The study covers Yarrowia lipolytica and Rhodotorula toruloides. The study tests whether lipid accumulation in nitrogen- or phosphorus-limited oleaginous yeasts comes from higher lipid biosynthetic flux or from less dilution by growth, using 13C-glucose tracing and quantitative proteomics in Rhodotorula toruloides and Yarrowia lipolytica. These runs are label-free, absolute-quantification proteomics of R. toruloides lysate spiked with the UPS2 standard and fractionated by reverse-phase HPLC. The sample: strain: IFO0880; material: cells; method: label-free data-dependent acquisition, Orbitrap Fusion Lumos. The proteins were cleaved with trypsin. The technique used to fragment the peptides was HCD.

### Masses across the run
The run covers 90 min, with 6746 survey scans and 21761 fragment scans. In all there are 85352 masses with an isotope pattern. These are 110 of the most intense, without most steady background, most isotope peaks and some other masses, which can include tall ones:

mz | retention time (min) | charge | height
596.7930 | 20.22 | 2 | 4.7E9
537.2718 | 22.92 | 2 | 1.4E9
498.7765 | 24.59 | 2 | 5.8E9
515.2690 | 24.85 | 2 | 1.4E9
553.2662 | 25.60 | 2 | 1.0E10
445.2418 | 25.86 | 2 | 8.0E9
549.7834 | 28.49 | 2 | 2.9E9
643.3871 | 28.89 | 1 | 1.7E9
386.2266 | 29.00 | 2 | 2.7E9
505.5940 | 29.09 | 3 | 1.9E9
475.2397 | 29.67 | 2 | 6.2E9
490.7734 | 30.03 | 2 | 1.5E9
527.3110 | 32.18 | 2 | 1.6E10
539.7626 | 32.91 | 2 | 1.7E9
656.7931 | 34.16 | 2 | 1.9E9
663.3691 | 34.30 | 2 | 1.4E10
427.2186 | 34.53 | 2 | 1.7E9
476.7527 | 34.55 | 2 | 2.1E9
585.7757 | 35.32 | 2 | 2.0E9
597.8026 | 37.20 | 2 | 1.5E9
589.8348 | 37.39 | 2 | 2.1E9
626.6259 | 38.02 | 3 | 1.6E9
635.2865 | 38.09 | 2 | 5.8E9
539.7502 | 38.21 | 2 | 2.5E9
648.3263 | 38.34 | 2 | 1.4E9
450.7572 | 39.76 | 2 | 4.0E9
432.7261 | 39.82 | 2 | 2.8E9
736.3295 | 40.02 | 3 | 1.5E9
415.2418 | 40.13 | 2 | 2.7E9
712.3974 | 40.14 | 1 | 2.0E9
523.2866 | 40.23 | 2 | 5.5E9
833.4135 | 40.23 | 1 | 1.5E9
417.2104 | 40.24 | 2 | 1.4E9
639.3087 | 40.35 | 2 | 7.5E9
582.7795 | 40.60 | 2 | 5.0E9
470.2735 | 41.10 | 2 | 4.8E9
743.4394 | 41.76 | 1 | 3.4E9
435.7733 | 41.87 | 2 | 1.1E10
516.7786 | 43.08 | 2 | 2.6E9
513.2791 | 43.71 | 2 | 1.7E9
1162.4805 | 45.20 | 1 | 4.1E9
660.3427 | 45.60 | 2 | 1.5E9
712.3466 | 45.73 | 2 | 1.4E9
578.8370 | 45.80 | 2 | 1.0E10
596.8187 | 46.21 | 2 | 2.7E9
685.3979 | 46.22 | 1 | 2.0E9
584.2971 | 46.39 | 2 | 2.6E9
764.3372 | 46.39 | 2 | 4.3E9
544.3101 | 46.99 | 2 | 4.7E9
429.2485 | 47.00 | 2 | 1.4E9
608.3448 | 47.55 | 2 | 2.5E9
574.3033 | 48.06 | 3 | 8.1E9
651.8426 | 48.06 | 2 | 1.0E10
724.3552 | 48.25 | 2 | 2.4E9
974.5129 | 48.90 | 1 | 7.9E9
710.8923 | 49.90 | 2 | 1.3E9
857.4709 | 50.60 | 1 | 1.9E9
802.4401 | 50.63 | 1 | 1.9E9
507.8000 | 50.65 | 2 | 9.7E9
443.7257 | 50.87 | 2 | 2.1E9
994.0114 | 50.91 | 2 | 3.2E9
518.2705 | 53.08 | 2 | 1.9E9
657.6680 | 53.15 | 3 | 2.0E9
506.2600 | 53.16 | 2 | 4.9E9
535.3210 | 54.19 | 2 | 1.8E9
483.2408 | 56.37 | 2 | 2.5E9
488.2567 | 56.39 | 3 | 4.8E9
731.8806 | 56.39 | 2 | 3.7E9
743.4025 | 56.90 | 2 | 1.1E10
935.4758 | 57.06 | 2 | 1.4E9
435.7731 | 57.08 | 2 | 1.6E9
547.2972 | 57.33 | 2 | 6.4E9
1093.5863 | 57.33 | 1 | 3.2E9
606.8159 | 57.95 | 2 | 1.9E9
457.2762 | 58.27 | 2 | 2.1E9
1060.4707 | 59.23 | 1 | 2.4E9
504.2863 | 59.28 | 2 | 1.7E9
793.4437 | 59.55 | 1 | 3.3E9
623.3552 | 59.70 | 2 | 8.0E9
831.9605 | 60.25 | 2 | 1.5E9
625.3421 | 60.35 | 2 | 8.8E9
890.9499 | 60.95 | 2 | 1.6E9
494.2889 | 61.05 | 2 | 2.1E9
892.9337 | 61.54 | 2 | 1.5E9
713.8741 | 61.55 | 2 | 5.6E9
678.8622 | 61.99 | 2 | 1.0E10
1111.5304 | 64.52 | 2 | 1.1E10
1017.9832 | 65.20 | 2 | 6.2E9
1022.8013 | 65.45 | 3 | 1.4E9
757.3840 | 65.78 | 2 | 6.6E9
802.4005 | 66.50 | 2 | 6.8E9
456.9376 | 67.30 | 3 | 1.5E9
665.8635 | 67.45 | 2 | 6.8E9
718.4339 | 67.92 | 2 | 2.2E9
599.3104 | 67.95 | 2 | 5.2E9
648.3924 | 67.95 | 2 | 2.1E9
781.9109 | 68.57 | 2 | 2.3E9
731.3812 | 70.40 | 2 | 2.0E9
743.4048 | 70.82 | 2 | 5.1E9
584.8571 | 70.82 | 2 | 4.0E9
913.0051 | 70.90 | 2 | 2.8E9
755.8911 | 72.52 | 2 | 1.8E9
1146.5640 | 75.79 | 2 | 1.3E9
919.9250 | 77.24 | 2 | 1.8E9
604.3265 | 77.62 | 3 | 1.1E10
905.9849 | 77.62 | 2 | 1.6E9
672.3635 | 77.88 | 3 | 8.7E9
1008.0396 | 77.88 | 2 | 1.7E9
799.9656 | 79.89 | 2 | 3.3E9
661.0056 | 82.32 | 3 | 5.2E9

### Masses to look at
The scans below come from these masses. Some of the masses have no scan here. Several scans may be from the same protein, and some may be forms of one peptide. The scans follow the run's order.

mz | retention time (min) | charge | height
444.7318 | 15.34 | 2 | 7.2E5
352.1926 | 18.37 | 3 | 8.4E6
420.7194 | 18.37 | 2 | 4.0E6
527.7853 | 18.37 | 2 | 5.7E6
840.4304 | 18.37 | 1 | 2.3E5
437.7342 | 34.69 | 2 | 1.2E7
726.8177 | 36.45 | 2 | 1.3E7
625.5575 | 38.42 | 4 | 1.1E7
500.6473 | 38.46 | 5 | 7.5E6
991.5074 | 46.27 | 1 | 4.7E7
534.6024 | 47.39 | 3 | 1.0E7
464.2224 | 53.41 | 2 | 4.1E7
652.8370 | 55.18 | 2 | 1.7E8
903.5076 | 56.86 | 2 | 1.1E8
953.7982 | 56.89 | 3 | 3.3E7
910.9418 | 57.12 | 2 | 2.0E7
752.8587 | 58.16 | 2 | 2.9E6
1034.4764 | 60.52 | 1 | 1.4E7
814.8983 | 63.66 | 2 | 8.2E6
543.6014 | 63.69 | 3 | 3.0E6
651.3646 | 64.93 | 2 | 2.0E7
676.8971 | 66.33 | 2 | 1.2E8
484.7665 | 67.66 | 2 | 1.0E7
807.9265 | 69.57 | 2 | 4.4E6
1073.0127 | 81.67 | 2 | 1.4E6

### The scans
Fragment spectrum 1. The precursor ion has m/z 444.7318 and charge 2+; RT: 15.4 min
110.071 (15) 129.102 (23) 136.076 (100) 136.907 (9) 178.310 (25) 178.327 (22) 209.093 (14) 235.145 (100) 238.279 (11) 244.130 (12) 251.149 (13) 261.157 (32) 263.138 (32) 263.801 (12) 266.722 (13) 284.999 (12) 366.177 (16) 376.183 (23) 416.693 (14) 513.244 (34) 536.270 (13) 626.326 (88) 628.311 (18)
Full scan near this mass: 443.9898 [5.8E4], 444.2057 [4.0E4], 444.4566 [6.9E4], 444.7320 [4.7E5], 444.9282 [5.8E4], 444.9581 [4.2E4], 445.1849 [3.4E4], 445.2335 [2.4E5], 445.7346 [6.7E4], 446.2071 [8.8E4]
Proposed sequence: YVLHDNK
Confidence: 0.98
Protein: Integrase zinc-binding domain-containing protein (FGENESH: predicted gene_3.318, A0A0K3CFM6)
Fragment annotation:
imm H 110.07
y1-H2O 129.10
imm Y 136.08
a2 235.15
y2-NH3 244.13
int. LH 251.15
y2 261.16
b2 263.14
int. LHD 366.18
y3 376.18
y4 513.24
y5 626.33
b5 628.31

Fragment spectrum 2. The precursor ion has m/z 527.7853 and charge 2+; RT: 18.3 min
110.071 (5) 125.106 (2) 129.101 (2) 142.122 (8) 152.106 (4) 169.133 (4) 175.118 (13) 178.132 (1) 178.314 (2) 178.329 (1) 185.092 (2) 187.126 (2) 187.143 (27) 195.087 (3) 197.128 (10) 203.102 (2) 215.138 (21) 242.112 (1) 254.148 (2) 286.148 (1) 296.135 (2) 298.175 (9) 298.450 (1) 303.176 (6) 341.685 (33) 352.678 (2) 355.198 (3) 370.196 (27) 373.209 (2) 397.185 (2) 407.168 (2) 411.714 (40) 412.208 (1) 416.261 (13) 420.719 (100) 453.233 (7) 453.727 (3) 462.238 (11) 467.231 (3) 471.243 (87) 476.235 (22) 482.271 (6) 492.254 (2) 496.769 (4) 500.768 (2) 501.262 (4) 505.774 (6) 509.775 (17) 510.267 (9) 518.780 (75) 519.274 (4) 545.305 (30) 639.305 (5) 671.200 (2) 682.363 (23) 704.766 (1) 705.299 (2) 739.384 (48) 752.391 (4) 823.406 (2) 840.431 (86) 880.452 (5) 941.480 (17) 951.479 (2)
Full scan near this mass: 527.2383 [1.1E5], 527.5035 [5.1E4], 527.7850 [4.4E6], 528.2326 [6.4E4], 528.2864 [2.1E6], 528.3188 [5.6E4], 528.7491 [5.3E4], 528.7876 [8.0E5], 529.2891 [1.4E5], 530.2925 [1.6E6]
Proposed sequence: LTTGHELQR
Confidence: 0.99
Protein: HAD-like domain-containing protein (AAT19DRAFT_14572, A0A2T0A8A2)
Fragment annotation:
imm H 110.07
y1 175.12
int. TT-H2O 185.09
a2 187.14
int. GH 195.09
b2-H2O 197.13
int. TT 203.10
b2 215.14
y2-NH3 286.15
int. TGH 296.14
b3-H2O 298.18
y2 303.18
y5++ 341.69
b4-H2O 355.20
y6++ 370.20
b4 373.21
int. TTGH 397.19
y7-H2O++ 411.71
y7-NH3++ 412.21
y3 416.26
y7++ 420.72
y8-H2O++ 462.24
y8++ 471.24
a5 482.27
b5-H2O 492.25
b5 510.27
parent-H2O++ 518.78
parent-NH3++ 519.27
y4 545.31
b6 639.31
y5 682.36
y6 739.38
b7 752.39
y7-NH3 823.41
y7 840.43
b8 880.45
y8 941.48

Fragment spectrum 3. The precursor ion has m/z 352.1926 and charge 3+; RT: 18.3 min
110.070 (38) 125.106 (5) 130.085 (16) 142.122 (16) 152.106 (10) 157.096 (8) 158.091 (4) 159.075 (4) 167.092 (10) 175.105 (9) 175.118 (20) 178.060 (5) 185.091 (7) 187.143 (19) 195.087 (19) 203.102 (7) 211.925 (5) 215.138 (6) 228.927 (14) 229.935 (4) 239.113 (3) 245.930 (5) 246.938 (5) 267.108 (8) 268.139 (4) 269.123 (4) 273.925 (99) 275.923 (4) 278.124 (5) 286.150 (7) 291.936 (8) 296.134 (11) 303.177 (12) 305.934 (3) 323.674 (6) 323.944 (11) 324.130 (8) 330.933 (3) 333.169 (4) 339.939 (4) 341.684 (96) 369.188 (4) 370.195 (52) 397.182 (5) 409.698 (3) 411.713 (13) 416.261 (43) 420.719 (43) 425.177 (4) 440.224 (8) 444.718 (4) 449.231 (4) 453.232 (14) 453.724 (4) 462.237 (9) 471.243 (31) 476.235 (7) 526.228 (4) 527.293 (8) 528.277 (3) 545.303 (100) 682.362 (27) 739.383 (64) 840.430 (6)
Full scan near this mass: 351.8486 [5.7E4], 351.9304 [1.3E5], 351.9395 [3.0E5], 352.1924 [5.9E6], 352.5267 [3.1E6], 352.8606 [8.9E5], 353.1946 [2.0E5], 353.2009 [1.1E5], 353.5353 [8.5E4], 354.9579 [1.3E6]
Same neutral mass as scan 2, in a different charge state and at about the same time. The peaks in common include that scan's y4, y5, y5++, y6, y6++, y7, y7++ and y8++.
Proposed sequence: LTTGHELQR
Confidence: 0.99
Protein: HAD-like domain-containing protein (AAT19DRAFT_14572, A0A2T0A8A2)
Fragment annotation:
imm H 110.07
y1-NH3 158.09
int. TG 159.08
int. GH-CO 167.09
int. TT-CO 175.11
y1 175.12
int. TT-H2O 185.09
a2 187.14
int. GH 195.09
int. TT 203.10
b2 215.14
int. HE-CO 239.11
int. HE 267.11
int. TGH-H2O 278.12
y2-NH3 286.15
int. TGH 296.13
y2 303.18
int. GHE 324.13
y5-NH3++ 333.17
y5++ 341.68
y6++ 370.20
int. TTGH 397.18
y7-H2O++ 411.71
y3 416.26
y7++ 420.72
int. TGHE 425.18
y8-H2O++ 462.24
y8++ 471.24
y4-H2O 527.29
y4-NH3 528.28
y4 545.30
y5 682.36
y6 739.38
y7 840.43

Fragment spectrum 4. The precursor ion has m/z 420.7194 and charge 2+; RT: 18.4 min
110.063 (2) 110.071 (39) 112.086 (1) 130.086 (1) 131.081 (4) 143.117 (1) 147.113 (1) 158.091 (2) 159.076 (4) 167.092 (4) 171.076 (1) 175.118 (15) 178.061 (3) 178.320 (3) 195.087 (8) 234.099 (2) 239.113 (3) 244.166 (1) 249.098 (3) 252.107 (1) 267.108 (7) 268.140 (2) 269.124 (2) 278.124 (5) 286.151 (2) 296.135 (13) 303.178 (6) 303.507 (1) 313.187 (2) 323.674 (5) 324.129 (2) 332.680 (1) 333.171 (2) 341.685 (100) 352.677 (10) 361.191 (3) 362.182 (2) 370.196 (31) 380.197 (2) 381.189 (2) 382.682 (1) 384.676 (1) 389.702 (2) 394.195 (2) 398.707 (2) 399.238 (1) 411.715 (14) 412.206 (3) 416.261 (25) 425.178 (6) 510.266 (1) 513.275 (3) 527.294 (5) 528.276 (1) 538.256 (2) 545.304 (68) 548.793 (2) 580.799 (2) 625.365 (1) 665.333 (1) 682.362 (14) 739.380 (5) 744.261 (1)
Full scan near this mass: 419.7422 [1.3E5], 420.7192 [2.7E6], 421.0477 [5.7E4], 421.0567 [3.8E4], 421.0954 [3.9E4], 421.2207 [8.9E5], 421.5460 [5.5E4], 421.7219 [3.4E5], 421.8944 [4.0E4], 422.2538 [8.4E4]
Compared with scan 3, this peptide measures about 214.13 Da lighter. The two peak together, so the shorter may have broken off the longer in the ion source. Shared peaks include that scan's y1, y2, y3, y4, y5, y5++, y6 and y6++.
Proposed sequence: TGHELQR
Confidence: 0.99
Protein: HAD-like domain-containing protein (AAT19DRAFT_14572, A0A2T0A8A2)
Fragment annotation:
imm H 110.07
imm R-NH3 112.09
a2 131.08
y1-NH3 158.09
b2 159.08
int. GH-CO 167.09
y1 175.12
int. GH 195.09
int. HE-CO 239.11
int. HE-H2O 249.10
int. HE 267.11
a3 268.14
b3-H2O 278.12
y2-NH3 286.15
b3 296.14
y2 303.18
int. GHE 324.13
y5-H2O++ 332.68
y5-NH3++ 333.17
y5++ 341.69
y6-H2O++ 361.19
y6++ 370.20
y3-NH3 399.24
parent-H2O++ 411.72
parent-NH3++ 412.21
y3 416.26
b4 425.18
a5 510.27
y4-H2O 527.29
y4-NH3 528.28
b5 538.26
y4 545.30
y5-NH3 665.33
y5 682.36
y6 739.38

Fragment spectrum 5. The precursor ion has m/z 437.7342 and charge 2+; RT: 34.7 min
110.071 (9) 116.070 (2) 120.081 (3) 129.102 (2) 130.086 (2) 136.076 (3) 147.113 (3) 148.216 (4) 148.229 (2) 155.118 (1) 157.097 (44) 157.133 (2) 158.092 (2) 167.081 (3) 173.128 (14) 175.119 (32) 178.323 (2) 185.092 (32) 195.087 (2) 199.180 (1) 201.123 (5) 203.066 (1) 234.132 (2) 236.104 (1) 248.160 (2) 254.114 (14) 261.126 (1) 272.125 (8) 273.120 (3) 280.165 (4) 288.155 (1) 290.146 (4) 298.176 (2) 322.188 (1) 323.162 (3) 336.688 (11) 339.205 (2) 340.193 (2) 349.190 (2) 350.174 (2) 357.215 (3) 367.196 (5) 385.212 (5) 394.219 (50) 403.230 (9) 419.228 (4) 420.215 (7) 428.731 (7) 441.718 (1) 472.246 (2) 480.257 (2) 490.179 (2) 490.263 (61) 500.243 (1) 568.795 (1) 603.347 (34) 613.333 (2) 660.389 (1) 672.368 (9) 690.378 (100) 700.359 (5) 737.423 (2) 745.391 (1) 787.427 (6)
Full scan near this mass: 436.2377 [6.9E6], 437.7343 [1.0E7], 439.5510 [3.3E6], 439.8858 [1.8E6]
Proposed sequence: SPSLSIDR
Confidence: 0.99
Protein: Signal recognition particle receptor subunit beta (FGENESH: predicted gene_7.404, A0A0K3CGR3)
Fragment annotation:
a2 157.10
y1-NH3 158.09
b2-H2O 167.08
int. SL-CO 173.13
y1 175.12
b2 185.09
int. SL 201.12
b3-H2O 254.11
b3 272.13
y2-NH3 273.12
int. PSL-H2O 280.17
int. SLS 288.16
y2 290.15
int. PSL 298.18
y6-H2O++ 336.69
a4 357.22
b4-H2O 367.20
b4 385.21
y7++ 394.22
y3 403.23
parent-H2O++ 428.73
y4 490.26
y5 603.35
y6-H2O 672.37
y6 690.38
y7 787.43

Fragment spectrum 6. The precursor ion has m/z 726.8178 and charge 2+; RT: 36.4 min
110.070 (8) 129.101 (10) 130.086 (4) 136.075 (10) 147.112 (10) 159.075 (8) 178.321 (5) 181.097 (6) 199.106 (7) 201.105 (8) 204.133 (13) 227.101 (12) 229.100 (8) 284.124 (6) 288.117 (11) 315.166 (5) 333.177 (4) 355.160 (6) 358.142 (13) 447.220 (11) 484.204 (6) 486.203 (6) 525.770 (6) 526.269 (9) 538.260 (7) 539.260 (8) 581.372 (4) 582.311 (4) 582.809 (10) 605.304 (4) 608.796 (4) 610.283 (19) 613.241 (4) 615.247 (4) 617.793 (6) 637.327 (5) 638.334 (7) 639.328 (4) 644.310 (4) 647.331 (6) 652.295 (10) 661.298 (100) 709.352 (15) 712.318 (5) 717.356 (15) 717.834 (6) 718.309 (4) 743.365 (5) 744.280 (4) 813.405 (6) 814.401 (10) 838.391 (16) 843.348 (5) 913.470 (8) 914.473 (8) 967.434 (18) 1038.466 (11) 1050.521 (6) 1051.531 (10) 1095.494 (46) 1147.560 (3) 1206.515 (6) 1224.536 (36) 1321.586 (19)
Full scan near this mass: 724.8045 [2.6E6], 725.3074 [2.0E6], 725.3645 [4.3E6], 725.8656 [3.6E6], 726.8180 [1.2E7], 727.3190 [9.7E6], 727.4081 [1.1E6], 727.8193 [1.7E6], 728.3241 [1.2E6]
Proposed sequence: MPEGAEEVYNEGK
Confidence: 0.99
Protein: Uncharacterized protein (FGENESH: predicted gene_6.268, A0A0K3CG40)
Fragment annotation:
y1-H2O 129.10
y1-NH3 130.09
imm Y 136.08
y1 147.11
int. PE-CO 199.11
a2 201.11
y2 204.13
int. PE 227.10
b2 229.10
int. PEG 284.12
y3-H2O 315.17
y3 333.18
int. PEGA 355.16
b3 358.14
y4 447.22
int. PEGAE 484.20
b5 486.20
y5 610.28
int. PEGAEE 613.24
b6 615.25
y12-H2O++ 652.30
y12++ 661.30
y6 709.35
parent-NH3++ 718.31
b7 744.28
y7 838.39
b8 843.35
y8 967.43
y9 1038.47
y10 1095.49
y11-H2O 1206.52
y11 1224.54
y12 1321.59

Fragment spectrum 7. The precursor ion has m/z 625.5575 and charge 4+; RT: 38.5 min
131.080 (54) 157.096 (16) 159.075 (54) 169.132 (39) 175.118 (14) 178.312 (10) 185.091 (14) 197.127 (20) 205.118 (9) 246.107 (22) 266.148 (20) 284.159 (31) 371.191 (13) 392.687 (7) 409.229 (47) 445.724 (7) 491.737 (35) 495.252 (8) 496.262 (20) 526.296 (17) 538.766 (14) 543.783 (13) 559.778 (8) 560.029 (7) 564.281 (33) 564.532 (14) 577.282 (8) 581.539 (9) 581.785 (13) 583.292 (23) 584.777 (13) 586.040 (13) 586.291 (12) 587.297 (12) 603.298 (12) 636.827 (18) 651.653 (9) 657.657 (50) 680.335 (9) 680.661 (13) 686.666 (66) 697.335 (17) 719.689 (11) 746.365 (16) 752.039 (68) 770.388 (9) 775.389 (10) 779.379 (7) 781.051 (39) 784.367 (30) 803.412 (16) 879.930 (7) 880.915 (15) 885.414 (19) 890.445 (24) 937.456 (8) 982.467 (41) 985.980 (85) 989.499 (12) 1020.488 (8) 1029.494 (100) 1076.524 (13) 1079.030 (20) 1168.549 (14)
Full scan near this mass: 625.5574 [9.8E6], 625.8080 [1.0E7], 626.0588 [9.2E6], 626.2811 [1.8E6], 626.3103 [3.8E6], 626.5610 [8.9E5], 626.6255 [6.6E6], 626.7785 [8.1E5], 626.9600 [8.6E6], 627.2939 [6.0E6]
Proposed sequence: SASPVSPLSRPHDWPTSNSSPHR
Confidence: 0.99
Protein: cAMP phosphodiesterases class-II-domain containing protein (AAT19DRAFT_13690, A0A2T0ACA9)
Fragment annotation:
a2 131.08
int. SP-CO 157.10
b2 159.08
int. PV-CO 169.13
y1 175.12
int. SP 185.09
int. PV 197.13
y3++ 205.12
b3 246.11
int. SPV-H2O 266.15
int. SPV 284.16
int. SPVS 371.19
y7++ 392.69
y3 409.23
y9++ 491.74
y4 496.26
y20++++ 564.28
y20++++ 13C 564.53
y5 583.29
y10++ 584.78
y21++++ 586.04
y21++++ 13C 586.29
y17+++ 657.66
y18+++ 686.67
y6 697.34
y19+++ 719.69
y20+++ 752.04
y21+++ 781.05
y7 784.37
y15++ 880.92
y8 885.41
y16++ 937.46
y9 982.47
y17++ 985.98
y18-H2O++ 1020.49
y18++ 1029.49
y19++ 1079.03
y10 1168.55

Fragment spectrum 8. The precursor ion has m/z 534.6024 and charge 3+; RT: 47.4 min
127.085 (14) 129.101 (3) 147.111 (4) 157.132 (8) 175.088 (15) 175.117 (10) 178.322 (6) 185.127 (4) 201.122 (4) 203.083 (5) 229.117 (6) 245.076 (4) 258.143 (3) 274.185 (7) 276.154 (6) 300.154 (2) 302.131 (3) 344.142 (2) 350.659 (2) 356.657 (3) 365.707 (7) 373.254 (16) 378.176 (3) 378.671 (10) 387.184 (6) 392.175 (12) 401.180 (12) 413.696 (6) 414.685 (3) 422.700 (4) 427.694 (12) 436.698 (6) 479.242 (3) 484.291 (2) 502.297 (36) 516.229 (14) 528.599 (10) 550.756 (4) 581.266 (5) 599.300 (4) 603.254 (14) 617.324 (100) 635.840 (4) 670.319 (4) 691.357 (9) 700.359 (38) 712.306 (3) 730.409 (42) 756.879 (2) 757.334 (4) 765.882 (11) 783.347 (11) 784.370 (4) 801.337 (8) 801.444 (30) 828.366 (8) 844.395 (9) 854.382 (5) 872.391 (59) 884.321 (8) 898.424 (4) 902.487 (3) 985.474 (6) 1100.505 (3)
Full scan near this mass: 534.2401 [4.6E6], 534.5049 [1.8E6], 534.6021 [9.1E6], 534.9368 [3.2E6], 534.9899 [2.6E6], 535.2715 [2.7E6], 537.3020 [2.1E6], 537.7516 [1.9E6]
Proposed sequence: AMERDPTALDEVVR
Confidence: 0.99
Protein: Uncharacterized protein (FGENESH: predicted gene_1.135, A0A0K3C3Z9)
Fragment annotation:
int. AL-CO 157.13
a2 175.09
y1 175.12
int. AL 185.13
int. LD-CO 201.12
b2 203.08
int. LD 229.12
int. DE 245.08
y2 274.19
int. ALD 300.15
b5++ 302.13
int. DEV 344.14
b6++ 350.66
y6++ 365.71
y3 373.25
b7-H2O++ 392.18
b7++ 401.18
b8-H2O++ 427.69
b8++ 436.70
y4-H2O 484.29
y4 502.30
parent-H2O+++ 528.60
b10++ 550.76
b5 603.25
y5 617.32
y11++ 635.84
y12-H2O++ 691.36
y12++ 700.36
y6 730.41
y13-H2O++ 756.88
y13++ 765.88
b7-H2O 783.35
y7 801.44
a8 844.40
b8-H2O 854.38
b8 872.39
y8 902.49
b9 985.47
b10 1100.51

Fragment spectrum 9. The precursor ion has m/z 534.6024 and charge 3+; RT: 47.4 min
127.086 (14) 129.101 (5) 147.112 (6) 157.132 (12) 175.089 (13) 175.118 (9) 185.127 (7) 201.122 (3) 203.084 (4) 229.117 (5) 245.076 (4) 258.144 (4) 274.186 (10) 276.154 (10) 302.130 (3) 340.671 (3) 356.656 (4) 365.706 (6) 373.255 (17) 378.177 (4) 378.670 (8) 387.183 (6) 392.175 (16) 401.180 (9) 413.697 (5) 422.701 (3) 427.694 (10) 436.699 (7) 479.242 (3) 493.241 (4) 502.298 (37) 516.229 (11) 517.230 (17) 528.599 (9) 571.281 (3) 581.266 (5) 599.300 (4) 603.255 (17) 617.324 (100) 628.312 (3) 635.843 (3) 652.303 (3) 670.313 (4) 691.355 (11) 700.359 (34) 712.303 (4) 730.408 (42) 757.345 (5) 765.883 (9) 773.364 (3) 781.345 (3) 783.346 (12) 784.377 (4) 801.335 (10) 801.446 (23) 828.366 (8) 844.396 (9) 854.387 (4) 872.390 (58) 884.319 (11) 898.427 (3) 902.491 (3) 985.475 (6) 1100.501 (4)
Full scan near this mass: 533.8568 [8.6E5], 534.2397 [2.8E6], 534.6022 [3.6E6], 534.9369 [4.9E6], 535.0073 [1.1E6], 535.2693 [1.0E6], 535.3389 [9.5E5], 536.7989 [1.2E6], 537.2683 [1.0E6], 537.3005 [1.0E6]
The same precursor as scan 8 and at about the same time. Recurring here: scan 8's y5, y6, y6++, y7, y8, y11++, y12++ and y13++.
Proposed sequence: AMERDPTALDEVVR
Confidence: 0.99
Protein: Uncharacterized protein (FGENESH: predicted gene_1.135, A0A0K3C3Z9)
Fragment annotation:
int. AL-CO 157.13
a2 175.09
y1 175.12
int. AL 185.13
int. LD-CO 201.12
b2 203.08
int. LD 229.12
int. DE 245.08
y2 274.19
b5++ 302.13
y6++ 365.71
y3 373.26
b7-H2O++ 392.18
b7++ 401.18
b8-H2O++ 427.69
b8++ 436.70
b9++ 493.24
y4 502.30
parent-H2O+++ 528.60
b5 603.26
y5 617.32
y11++ 635.84
y12-H2O++ 691.36
y12++ 700.36
y6 730.41
y13++ 765.88
b7-H2O 783.35
y7 801.45
a8 844.40
b8-H2O 854.39
b8 872.39
y8 902.49
b9 985.48
b10 1100.50

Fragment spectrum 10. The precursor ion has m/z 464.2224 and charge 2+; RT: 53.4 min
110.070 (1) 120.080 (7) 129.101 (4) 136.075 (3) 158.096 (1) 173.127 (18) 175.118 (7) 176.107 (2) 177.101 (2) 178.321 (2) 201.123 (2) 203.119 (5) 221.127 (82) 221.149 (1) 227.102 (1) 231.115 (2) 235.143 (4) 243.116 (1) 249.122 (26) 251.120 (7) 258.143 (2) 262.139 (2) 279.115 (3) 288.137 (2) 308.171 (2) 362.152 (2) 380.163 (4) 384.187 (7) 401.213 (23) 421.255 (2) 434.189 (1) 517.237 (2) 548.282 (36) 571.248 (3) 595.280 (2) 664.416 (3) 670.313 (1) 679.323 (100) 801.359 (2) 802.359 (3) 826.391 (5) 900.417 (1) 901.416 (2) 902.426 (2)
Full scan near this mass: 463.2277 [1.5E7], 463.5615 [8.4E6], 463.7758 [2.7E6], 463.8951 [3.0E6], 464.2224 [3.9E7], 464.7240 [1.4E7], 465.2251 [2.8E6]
Proposed sequence: TFMFPER
Confidence: 0.99
Protein: Adenosylmethionine decarboxylase (AAT19DRAFT_11217, A0A2S9ZXG7)
Fragment annotation:
imm F 120.08
y1 175.12
a2 221.13
int. PE 227.10
b2-H2O 231.12
b2 249.12
int. FM-CO 251.12
int. FM 279.12
b3-H2O 362.15
b3 380.16
y3-NH3 384.19
y3 401.21
y4 548.28
y5 679.32
y6 826.39
Further peaks fit a co-eluting peptide: SLGVMVMVHGDDK, 3+, precursor 463.23. Ions: b2 201.12, b3 258.14, y2 262.14, y4 434.19, y5 571.25, y6 670.31, y7 801.36, y8 900.42

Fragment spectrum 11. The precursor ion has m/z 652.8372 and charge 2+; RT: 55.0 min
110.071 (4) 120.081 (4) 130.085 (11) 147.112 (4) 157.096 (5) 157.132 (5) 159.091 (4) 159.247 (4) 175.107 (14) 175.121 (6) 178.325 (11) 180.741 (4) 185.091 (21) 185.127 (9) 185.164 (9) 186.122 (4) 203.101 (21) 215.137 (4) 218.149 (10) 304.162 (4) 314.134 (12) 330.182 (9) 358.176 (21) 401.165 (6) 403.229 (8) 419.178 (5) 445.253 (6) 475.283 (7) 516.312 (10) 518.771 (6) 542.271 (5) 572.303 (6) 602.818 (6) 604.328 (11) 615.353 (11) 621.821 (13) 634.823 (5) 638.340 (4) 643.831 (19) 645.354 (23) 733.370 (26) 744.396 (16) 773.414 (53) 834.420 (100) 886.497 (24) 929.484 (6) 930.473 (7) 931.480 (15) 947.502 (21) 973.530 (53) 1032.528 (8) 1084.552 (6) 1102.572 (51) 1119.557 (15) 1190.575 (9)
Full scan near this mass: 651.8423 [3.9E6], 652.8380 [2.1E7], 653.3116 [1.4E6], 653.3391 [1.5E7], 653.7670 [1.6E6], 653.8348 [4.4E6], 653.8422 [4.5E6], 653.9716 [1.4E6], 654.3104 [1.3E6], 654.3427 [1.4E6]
Proposed sequence: TTESLQELVER
Confidence: 0.99
Protein: Adenosylmethionine decarboxylase (AAT19DRAFT_11217, A0A2S9ZXG7)
Fragment annotation:
a2 175.11
y1 175.12
b2-H2O 185.09
b2 203.10
y2 304.16
b3-H2O 314.13
b4-H2O 401.17
y3 403.23
b4 419.18
y4 516.31
parent-H2O++ 643.83
y5 645.35
y6 773.41
y7 886.50
y8 973.53
y9-H2O 1084.55
y9 1102.57
Further peaks fit a co-eluting peptide: IASTWEGIQAAR, 2+, precursor 651.84. Ions: b2 185.13, y4 445.25, y6 615.35, y7 744.40, y8 930.47

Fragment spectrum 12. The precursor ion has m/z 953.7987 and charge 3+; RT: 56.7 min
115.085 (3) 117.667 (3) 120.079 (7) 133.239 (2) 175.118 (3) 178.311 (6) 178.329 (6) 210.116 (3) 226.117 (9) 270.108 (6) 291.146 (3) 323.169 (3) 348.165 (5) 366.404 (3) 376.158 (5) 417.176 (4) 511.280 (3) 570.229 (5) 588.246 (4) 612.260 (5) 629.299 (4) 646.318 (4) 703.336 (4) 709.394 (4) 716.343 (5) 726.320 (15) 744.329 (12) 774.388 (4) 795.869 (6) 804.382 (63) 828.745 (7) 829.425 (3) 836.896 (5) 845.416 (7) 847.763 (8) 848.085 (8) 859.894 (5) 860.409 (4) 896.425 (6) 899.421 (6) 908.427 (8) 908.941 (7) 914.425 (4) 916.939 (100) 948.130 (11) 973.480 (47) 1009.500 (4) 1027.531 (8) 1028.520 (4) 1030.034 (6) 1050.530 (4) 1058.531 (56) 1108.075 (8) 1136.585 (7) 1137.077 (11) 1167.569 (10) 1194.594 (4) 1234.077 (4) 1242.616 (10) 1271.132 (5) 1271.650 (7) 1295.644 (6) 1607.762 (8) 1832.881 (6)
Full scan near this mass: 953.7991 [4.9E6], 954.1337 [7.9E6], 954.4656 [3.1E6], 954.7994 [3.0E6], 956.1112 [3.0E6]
Proposed sequence: GGGFGPN(+0.98)GVGLLPQPSQQGHQAQQQQSR
Confidence: 0.98
Protein: Integrase zinc-binding domain-containing protein (FGENESH: predicted gene_3.318, A0A0K3CFM6)
Fragment annotation:
imm F 120.08
y1 175.12
int. PQ 226.12
int. GPN(+0.98) 270.11
int. PQP 323.17
a5 348.17
b5 376.16
int. FGPN(+0.98) 417.18
b7-H2O 570.23
b7 588.25
y5-NH3 629.30
y5 646.32
y12-H2O++ 703.34
b9-H2O 726.32
b9 744.33
y6 774.39
y14-NH3++ 795.87
y14++ 804.38
y7 845.42
y15-NH3++ 859.89
b11-H2O 896.43
y16-NH3++ 908.43
b11 914.43
y16++ 916.94
parent-NH3+++ 948.13
y8 973.48
b12-H2O 1009.50
b12 1027.53
y18++ 1030.03
y19++ 1058.53
y20++ 1108.08
y21++ 1136.59
y21++ 13C 1137.08
y10 1167.57
y23++ 1242.62
y24++ 1271.13
y11 1295.64
y14 1607.76
y16 1832.88

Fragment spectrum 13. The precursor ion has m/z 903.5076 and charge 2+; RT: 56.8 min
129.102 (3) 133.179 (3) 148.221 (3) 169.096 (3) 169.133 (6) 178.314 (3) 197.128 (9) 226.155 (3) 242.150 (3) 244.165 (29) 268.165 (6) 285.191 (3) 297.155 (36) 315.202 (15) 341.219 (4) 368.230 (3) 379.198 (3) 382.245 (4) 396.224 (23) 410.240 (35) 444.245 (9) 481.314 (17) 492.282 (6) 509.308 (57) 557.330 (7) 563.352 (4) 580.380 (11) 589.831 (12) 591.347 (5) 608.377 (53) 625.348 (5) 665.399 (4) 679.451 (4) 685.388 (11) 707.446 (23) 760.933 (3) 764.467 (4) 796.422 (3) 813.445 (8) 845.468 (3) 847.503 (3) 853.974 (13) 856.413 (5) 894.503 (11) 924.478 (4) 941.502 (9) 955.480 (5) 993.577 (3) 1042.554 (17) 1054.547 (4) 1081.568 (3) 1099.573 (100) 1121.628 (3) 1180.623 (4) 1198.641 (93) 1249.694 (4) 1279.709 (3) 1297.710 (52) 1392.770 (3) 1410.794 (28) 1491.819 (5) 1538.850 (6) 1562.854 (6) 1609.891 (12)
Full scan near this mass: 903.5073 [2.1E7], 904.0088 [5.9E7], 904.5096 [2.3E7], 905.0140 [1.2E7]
Proposed sequence: VPAQLVVGTQQGALEAPK
Confidence: 0.99
Protein: Uncharacterized protein (FGENESH: predicted gene_1.135, A0A0K3C3Z9)
Fragment annotation:
y1-H2O 129.10
int. PA 169.10
a2 169.13
b2 197.13
y2-H2O 226.16
int. QL 242.15
y2 244.17
b3 268.17
int. PAQ 297.16
y3 315.20
int. QLV 341.22
a4 368.23
b4-NH3 379.20
b4 396.22
int. PAQL 410.24
y4 444.25
a5 481.31
b5-NH3 492.28
b5 509.31
y5 557.33
a6 580.38
b6-NH3 591.35
b6 608.38
a7 679.45
y7 685.39
b7 707.45
b8 764.47
y8-NH3 796.42
y8 813.45
y17-NH3++ 845.47
b9-H2O 847.50
y17++ 853.97
parent-H2O++ 894.50
y9-NH3 924.48
y9 941.50
b10 993.58
y10 1042.55
y11-H2O 1081.57
y11 1099.57
b11 1121.63
y12-H2O 1180.62
y12 1198.64
b13 1249.69
y13-H2O 1279.71
y13 1297.71
y14-H2O 1392.77
y14 1410.79
b15 1491.82
y15 1538.85
b16 1562.85
y16 1609.89

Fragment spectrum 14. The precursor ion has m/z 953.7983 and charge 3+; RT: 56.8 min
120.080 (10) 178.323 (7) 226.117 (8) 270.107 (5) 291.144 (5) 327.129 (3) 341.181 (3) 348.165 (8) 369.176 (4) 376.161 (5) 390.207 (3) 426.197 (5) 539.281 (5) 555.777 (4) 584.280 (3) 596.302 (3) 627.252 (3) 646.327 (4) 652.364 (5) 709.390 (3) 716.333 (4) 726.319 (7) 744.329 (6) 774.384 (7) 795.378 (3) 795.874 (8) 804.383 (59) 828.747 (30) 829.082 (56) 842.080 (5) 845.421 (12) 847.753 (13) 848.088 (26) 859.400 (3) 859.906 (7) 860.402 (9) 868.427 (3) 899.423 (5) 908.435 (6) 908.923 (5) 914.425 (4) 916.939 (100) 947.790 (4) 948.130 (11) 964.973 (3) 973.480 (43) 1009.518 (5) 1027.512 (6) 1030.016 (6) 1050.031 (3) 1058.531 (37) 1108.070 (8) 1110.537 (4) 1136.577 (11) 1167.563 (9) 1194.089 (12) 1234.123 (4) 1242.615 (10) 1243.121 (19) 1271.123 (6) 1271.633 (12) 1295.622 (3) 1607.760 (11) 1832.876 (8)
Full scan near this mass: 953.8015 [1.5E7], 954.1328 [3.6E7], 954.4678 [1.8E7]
Same precursor as scan 12 and at about the same time. The peaks in common include that scan's y16, y16++, y18++, y19++, y20++, y21++, y23++ and y24++.
Proposed sequence: GGGFGPN(+0.98)GVGLLPQPSQQGHQAQQQQSR
Confidence: 0.99
Protein: Integrase zinc-binding domain-containing protein (FGENESH: predicted gene_3.318, A0A0K3CFM6)
Fragment annotation:
imm F 120.08
int. PQ 226.12
int. GPN(+0.98) 270.11
int. GPN(+0.98)G 327.13
a5 348.17
int. PN(+0.98)GV 369.18
b5 376.16
y3 390.21
int. PN(+0.98)GVG 426.20
int. PN(+0.98)GVGL 539.28
y9++ 555.78
y10++ 584.28
b8-H2O 627.25
y5 646.33
a9 716.33
b9-H2O 726.32
b9 744.33
y6 774.38
y14-H2O++ 795.38
y14-NH3++ 795.87
y14++ 804.38
y7 845.42
y15-H2O++ 859.40
y15-NH3++ 859.91
y15-NH3++ 13C 860.40
y16-NH3++ 908.44
b11 914.43
y16++ 916.94
parent-H2O+++ 947.79
parent-NH3+++ 948.13
y17-NH3++ 964.97
y8 973.48
b12-H2O 1009.52
b12 1027.51
y18++ 1030.02
y19-NH3++ 1050.03
y19++ 1058.53
y20++ 1108.07
y9 1110.54
y21++ 1136.58
y10 1167.56
y22++ 1194.09
y23++ 1242.62
y23++ 13C 1243.12
y24++ 1271.12
y24++ 13C 1271.63
y11 1295.62
y14 1607.76
y16 1832.88

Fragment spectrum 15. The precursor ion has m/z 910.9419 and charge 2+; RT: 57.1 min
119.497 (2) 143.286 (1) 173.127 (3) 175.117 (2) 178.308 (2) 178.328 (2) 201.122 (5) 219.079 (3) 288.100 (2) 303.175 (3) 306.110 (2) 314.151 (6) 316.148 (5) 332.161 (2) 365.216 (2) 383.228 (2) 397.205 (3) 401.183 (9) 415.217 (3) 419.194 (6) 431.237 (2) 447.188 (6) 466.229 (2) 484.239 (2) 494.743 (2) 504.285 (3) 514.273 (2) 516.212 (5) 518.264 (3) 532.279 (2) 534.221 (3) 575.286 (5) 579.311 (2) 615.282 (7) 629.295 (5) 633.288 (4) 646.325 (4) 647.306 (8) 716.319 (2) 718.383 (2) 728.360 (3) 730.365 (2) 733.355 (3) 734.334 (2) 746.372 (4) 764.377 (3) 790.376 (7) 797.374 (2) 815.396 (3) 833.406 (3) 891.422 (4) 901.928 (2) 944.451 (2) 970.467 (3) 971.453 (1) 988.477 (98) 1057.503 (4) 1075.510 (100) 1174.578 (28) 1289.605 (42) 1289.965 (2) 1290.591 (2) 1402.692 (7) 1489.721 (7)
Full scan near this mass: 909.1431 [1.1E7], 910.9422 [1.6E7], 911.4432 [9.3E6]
Proposed sequence: LSMSLDVSPTGSAGSGAGAR
Confidence: 0.99
Protein: cAMP phosphodiesterases class-II-domain containing protein (AAT19DRAFT_13690, A0A2T0ACA9)
Fragment annotation:
a2 173.13
y1 175.12
b2 201.12
int. SM 219.08
int. SMS-H2O 288.10
y3 303.18
int. SMS 306.11
b3-H2O 314.15
int. SLD 316.15
b3 332.16
b4-H2O 401.18
int. SLDV 415.22
b4 419.19
y5 431.24
int. MSLD 447.19
y12++ 494.74
a5 504.29
b5-H2O 514.27
y6 518.26
b5 532.28
y7 575.29
b6-H2O 629.30
y8 646.33
b6 647.31
b7-H2O 728.36
y9 733.36
b7 746.37
y10 790.38
b8-H2O 815.40
b8 833.41
y11 891.42
parent-H2O++ 901.93
y12-H2O 970.47
y12-NH3 971.45
y12 988.48
y13-H2O 1057.50
y13 1075.51
y14 1174.58
y15 1289.61
y16 1402.69
y17 1489.72

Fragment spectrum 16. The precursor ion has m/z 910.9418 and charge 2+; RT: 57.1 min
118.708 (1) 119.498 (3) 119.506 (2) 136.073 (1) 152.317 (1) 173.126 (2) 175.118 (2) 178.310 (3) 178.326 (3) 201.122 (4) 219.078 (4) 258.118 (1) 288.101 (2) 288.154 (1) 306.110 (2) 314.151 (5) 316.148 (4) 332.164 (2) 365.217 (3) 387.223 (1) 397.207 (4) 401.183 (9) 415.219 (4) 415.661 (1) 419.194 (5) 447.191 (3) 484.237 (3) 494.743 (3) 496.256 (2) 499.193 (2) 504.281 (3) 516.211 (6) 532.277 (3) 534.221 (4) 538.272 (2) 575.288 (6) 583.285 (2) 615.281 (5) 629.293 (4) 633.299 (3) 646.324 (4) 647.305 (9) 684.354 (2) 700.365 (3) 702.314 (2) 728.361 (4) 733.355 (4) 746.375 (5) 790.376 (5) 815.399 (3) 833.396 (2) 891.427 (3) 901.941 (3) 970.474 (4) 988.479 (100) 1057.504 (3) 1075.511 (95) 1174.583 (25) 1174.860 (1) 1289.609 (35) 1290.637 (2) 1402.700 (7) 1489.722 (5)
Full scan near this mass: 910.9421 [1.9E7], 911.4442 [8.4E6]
The same precursor as scan 15 and at about the same time. Shared peaks include that scan's y11, y12, y12++, y13, y14, y15, y16 and y17.
Proposed sequence: LSMSLDVSPTGSAGSGAGAR
Confidence: 0.99
Protein: cAMP phosphodiesterases class-II-domain containing protein (AAT19DRAFT_13690, A0A2T0ACA9)
Fragment annotation:
a2 173.13
y1 175.12
b2 201.12
int. SM 219.08
int. SMS-H2O 288.10
int. SMS 306.11
b3-H2O 314.15
int. SLD 316.15
b3 332.16
b4-H2O 401.18
int. SLDV 415.22
b4 419.19
int. MSLD 447.19
y12++ 494.74
a5 504.28
b5 532.28
y7 575.29
b6-H2O 629.29
y8 646.32
b6 647.31
b7-H2O 728.36
y9 733.36
b7 746.38
y10 790.38
b8-H2O 815.40
b8 833.40
y11 891.43
parent-H2O++ 901.94
y12-H2O 970.47
y12 988.48
y13-H2O 1057.50
y13 1075.51
y14 1174.58
y15 1289.61
y16 1402.70
y17 1489.72

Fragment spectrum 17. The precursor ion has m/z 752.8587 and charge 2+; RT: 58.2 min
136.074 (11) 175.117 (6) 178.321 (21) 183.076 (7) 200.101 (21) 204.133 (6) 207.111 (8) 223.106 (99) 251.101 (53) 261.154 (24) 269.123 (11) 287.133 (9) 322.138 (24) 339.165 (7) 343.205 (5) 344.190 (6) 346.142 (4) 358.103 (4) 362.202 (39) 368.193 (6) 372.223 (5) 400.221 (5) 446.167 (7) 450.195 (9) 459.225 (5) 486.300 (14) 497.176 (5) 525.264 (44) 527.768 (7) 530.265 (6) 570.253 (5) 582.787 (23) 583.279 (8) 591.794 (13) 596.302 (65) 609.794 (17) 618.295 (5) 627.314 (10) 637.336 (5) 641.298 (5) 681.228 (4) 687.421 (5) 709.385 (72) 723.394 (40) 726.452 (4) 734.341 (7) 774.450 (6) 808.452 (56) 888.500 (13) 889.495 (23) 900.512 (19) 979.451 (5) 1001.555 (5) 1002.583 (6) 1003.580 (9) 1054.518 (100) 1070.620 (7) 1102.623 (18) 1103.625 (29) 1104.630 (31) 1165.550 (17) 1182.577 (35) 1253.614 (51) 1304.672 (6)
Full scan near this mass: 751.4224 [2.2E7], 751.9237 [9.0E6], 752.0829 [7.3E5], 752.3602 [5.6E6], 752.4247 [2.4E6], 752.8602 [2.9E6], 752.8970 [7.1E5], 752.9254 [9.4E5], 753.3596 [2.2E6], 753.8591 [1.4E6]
Proposed sequence: not identified

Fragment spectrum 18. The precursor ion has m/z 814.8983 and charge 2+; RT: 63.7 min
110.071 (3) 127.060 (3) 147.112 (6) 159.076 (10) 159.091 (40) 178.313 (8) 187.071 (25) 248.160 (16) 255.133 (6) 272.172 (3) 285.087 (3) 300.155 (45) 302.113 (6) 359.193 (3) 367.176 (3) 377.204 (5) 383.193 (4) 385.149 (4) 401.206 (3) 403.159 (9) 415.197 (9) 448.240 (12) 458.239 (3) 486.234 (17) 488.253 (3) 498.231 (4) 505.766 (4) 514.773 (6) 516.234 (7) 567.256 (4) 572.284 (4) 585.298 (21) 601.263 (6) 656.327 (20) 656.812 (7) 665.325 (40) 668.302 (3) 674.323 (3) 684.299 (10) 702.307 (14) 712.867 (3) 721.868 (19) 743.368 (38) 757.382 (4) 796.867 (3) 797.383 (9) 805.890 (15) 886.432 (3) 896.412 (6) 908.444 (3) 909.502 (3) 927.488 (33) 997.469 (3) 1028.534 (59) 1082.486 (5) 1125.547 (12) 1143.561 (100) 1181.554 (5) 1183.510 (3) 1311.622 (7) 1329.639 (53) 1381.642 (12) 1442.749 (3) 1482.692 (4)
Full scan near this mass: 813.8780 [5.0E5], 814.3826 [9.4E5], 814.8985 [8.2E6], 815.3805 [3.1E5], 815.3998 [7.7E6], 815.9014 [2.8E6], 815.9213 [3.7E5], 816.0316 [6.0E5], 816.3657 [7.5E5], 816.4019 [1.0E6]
Proposed sequence: DALWDTIASAHAETK
Confidence: 0.99
Protein: Integrase zinc-binding domain-containing protein (FGENESH: predicted gene_3.318, A0A0K3CFM6)
Fragment annotation:
imm H 110.07
y1 147.11
a2 159.08
imm W 159.09
b2 187.07
y2 248.16
b3 300.16
int. WD 302.11
y3-H2O 359.19
y3 377.20
int. WDT-H2O 385.15
int. DTIA 401.21
int. WDT 403.16
int. LWD 415.20
y4 448.24
a4 458.24
b4 486.23
y10-H2O++ 505.77
y10++ 514.77
y11++ 572.28
y5 585.30
b5 601.26
y6 656.33
y12-NH3++ 656.81
y12++ 665.33
b6-H2O 684.30
b6 702.31
y13-H2O++ 712.87
y13++ 721.87
y7 743.37
y14++ 757.38
b7-H2O 797.38
parent-H2O++ 805.89
b8 886.43
y9 927.49
y10 1028.53
y11-H2O 1125.55
y11 1143.56
b11 1181.55
y12-H2O 1311.62
y12 1329.64
b13 1381.64
b14 1482.69

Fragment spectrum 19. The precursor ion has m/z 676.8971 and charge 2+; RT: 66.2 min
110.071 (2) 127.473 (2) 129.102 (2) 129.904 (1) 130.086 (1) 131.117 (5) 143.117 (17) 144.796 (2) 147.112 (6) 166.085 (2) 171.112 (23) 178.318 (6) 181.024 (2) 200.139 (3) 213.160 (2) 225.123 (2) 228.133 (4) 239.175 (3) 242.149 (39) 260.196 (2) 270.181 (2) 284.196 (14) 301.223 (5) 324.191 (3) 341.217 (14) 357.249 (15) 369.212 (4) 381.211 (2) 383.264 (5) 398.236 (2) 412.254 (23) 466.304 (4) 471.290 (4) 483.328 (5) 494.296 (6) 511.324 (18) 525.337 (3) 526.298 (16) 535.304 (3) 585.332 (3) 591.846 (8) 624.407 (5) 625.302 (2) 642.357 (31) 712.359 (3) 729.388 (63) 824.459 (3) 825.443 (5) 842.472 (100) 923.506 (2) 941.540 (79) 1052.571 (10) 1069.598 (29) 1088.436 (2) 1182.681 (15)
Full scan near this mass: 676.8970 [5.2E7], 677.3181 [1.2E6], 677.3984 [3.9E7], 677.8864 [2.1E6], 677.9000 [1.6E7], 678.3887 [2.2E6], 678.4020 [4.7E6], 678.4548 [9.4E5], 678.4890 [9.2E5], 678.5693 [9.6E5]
Proposed sequence: AVLQVLSGNNPLK
Confidence: 0.99
Protein: HAD-like domain-containing protein (AAT19DRAFT_14572, A0A2T0A8A2)
Fragment annotation:
y1-H2O 129.10
y1-NH3 130.09
a2 143.12
y1 147.11
b2 171.11
int. QV-CO 200.14
int. VL 213.16
int. QV 228.13
int. LQ 242.15
y2 260.20
b3 284.20
int. VLQ 341.22
y3 357.25
b4 412.25
y4 471.29
a5 483.33
b5-NH3 494.30
b5 511.32
y10-H2O++ 526.30
y10++ 535.30
y5 585.33
y11++ 591.85
b6 624.41
y6 642.36
y7-NH3 712.36
y7 729.39
y8-H2O 824.46
y8-NH3 825.44
y8 842.47
y9 941.54
y10-NH3 1052.57
y10 1069.60
y11 1182.68

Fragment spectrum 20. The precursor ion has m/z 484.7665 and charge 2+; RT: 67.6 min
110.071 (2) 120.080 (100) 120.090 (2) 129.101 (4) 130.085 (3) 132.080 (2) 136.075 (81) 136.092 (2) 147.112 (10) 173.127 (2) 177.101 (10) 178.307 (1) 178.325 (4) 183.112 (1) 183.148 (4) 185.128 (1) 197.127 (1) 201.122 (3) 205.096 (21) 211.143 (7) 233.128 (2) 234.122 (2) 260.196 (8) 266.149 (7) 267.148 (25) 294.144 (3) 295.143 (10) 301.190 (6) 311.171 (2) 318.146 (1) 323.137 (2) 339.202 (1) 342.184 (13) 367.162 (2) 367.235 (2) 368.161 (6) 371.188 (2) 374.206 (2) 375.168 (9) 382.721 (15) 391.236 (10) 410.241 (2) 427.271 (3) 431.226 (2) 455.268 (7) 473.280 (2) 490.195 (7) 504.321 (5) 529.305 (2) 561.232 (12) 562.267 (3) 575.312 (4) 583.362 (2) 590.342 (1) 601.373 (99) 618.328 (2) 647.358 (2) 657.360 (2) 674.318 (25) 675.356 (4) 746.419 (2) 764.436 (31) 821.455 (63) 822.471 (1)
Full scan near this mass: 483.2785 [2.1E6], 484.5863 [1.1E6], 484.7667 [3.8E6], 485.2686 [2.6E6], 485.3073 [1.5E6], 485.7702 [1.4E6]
Proposed sequence: FGYPLMLK
Confidence: 0.99
Protein: Phosphoribosylaminoimidazole carboxylase (AAT19DRAFT_12132, A0A2T0AFF2)
Fragment annotation:
imm F 120.08
y1-H2O 129.10
y1-NH3 130.09
imm Y 136.08
y1 147.11
a2 177.10
int. PL-CO 183.15
b2 205.10
int. PL 211.14
y2 260.20
y5++ 301.19
int. GYP 318.15
int. PLM 342.18
b3 368.16
y3-NH3 374.21
y6++ 382.72
y3 391.24
int. GYPL 431.23
int. PLML 455.27
y4 504.32
y5 601.37
y6 764.44
y7 821.46

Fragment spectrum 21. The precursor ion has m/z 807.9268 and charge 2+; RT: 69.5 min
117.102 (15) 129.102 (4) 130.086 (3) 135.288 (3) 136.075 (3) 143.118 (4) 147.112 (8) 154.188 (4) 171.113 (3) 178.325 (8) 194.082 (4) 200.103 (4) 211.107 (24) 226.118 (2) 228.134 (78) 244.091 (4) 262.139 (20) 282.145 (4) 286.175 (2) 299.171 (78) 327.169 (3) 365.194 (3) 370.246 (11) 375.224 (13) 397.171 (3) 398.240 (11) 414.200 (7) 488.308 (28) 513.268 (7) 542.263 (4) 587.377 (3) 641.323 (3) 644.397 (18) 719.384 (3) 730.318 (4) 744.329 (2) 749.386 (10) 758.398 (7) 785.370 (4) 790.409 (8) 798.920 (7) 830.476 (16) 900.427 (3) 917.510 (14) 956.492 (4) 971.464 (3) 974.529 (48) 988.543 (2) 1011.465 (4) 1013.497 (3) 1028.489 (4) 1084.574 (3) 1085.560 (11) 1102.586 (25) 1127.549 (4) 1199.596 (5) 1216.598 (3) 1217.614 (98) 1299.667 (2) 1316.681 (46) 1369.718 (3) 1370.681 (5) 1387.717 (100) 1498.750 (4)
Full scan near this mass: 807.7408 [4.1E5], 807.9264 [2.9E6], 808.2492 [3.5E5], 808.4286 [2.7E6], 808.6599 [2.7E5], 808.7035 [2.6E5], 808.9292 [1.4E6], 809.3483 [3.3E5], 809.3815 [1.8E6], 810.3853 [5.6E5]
Proposed sequence: VQAVDQGSWGVLLDK
Confidence: 0.99
Protein: Uncharacterized protein (FGENESH: predicted gene_6.268, A0A0K3CG40)
Fragment annotation:
y1-H2O 129.10
y1-NH3 130.09
int. AV-CO 143.12
y1 147.11
int. AV 171.11
int. QA 200.10
b2-NH3 211.11
b2 228.13
int. DQ 244.09
y2 262.14
b3-NH3 282.15
b3 299.17
a4 370.25
y3 375.22
b4 398.24
int. QAVD 414.20
y4 488.31
b5 513.27
y5 587.38
b6 641.32
y6 644.40
y14-H2O++ 749.39
y14++ 758.40
b8 785.37
parent-H2O++ 798.92
y7 830.48
y8 917.51
b9 971.46
y9 974.53
b10-NH3 1011.47
b10 1028.49
y10-H2O 1084.57
y10-NH3 1085.56
y10 1102.59
b11 1127.55
y11-H2O 1199.60
y11 1217.61
y12-NH3 1299.67
y12 1316.68
y13-H2O 1369.72
y13-NH3 1370.68
y13 1387.72
y14-NH3 1498.75

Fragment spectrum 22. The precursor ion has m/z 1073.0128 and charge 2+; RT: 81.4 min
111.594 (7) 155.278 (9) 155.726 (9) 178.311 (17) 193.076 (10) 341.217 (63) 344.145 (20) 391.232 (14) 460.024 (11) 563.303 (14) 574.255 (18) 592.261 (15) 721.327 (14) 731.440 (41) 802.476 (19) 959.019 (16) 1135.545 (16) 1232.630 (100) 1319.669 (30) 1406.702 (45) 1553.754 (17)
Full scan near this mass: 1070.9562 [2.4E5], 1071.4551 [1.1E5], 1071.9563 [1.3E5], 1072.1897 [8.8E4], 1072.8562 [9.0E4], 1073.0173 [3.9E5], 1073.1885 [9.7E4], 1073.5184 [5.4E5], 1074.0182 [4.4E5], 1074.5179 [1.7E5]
Proposed sequence: DDIFTFSSPMSDAPPPVPPK
Confidence: 0.90
Protein: cAMP phosphodiesterases class-II-domain containing protein (AAT19DRAFT_13690, A0A2T0ACA9)
Fragment annotation:
y3 341.22
b3 344.15
int. PPPV 391.23
b5-H2O 574.26
b5 592.26
b6-H2O 721.33
y7 731.44
y8 802.48
y12 1232.63
y13 1319.67
y14 1406.70
y15 1553.75

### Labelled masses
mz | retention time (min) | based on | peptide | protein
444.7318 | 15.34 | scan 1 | YVLHDNK | Integrase zinc-binding domain-containing protein (A0A0K3CFM6)
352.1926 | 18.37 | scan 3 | LTTGHELQR | HAD-like domain-containing protein (A0A2T0A8A2)
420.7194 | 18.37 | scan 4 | TGHELQR | HAD-like domain-containing protein (A0A2T0A8A2)
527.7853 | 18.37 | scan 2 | LTTGHELQR | HAD-like domain-containing protein (A0A2T0A8A2)
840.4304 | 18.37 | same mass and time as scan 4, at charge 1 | TGHELQR | HAD-like domain-containing protein (A0A2T0A8A2)
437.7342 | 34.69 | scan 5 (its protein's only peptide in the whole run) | SPSLSIDR | Signal recognition particle receptor subunit beta (A0A0K3CGR3) (rests on one peptide)
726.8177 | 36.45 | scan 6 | MPEGAEEVYNEGK | Uncharacterized protein (A0A0K3CG40)
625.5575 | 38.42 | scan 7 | SASPVSPLSRPHDWPTSNSSPHR | cAMP phosphodiesterases class-II-domain containing protein (A0A2T0ACA9)
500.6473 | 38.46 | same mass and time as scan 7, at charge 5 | SASPVSPLSRPHDWPTSNSSPHR | cAMP phosphodiesterases class-II-domain containing protein (A0A2T0ACA9)
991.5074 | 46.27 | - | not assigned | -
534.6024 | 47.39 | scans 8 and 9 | AMERDPTALDEVVR | Uncharacterized protein (A0A0K3C3Z9)
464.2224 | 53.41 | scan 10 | TFMFPER | Adenosylmethionine decarboxylase (A0A2S9ZXG7)
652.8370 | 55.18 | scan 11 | TTESLQELVER | Adenosylmethionine decarboxylase (A0A2S9ZXG7)
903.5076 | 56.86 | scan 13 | VPAQLVVGTQQGALEAPK | Uncharacterized protein (A0A0K3C3Z9)
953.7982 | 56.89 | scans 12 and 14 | GGGFGPN(+0.98)GVGLLPQPSQQGHQAQQQQSR | Integrase zinc-binding domain-containing protein (A0A0K3CFM6)
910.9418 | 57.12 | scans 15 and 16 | LSMSLDVSPTGSAGSGAGAR | cAMP phosphodiesterases class-II-domain containing protein (A0A2T0ACA9)
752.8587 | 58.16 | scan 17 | not assigned | -
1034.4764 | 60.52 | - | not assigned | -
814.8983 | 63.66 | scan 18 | DALWDTIASAHAETK | Integrase zinc-binding domain-containing protein (A0A0K3CFM6)
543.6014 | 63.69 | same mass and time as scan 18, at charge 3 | DALWDTIASAHAETK | Integrase zinc-binding domain-containing protein (A0A0K3CFM6)
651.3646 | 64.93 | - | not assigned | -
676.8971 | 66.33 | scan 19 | AVLQVLSGNNPLK | HAD-like domain-containing protein (A0A2T0A8A2)
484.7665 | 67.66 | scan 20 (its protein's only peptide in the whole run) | FGYPLMLK | Phosphoribosylaminoimidazole carboxylase (A0A2T0AFF2) (rests on one peptide)
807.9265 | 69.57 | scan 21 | VQAVDQGSWGVLLDK | Uncharacterized protein (A0A0K3CG40)
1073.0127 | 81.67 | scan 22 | DDIFTFSSPMSDAPPPVPPK | cAMP phosphodiesterases class-II-domain containing protein (A0A2T0ACA9)

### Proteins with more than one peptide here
- Scans 1, 12, 14 and 18: 3 peptides of Integrase zinc-binding domain-containing protein (FGENESH: predicted gene_3.318, A0A0K3CFM6). These scans cover residues 352-358, 364-378 and 514-541 of its 643 residues.
- Scans 2, 3, 4 and 19: 3 peptides of HAD-like domain-containing protein (AAT19DRAFT_14572, A0A2T0A8A2). These scans cover residues 71-83 and 280-288 of its 417 residues.
- Scans 6 and 21: 2 peptides of Uncharacterized protein (FGENESH: predicted gene_6.268, A0A0K3CG40). These scans cover residues 226-240 and 388-400 of its 419 residues.
- Scans 7, 15, 16 and 22: 3 peptides of cAMP phosphodiesterases class-II-domain containing protein (AAT19DRAFT_13690, A0A2T0ACA9). These scans cover residues 10-32, 416-435 and 534-553 of its 703 residues.
- Scans 8, 9 and 13: 2 peptides of Uncharacterized protein (FGENESH: predicted gene_1.135, A0A0K3C3Z9). These scans cover residues 703-720 and 892-905 of its 1009 residues.
- Scans 10 and 11: 2 peptides of Adenosylmethionine decarboxylase (AAT19DRAFT_11217, A0A2S9ZXG7). These scans cover residues 155-161 and 408-418 of its 497 residues.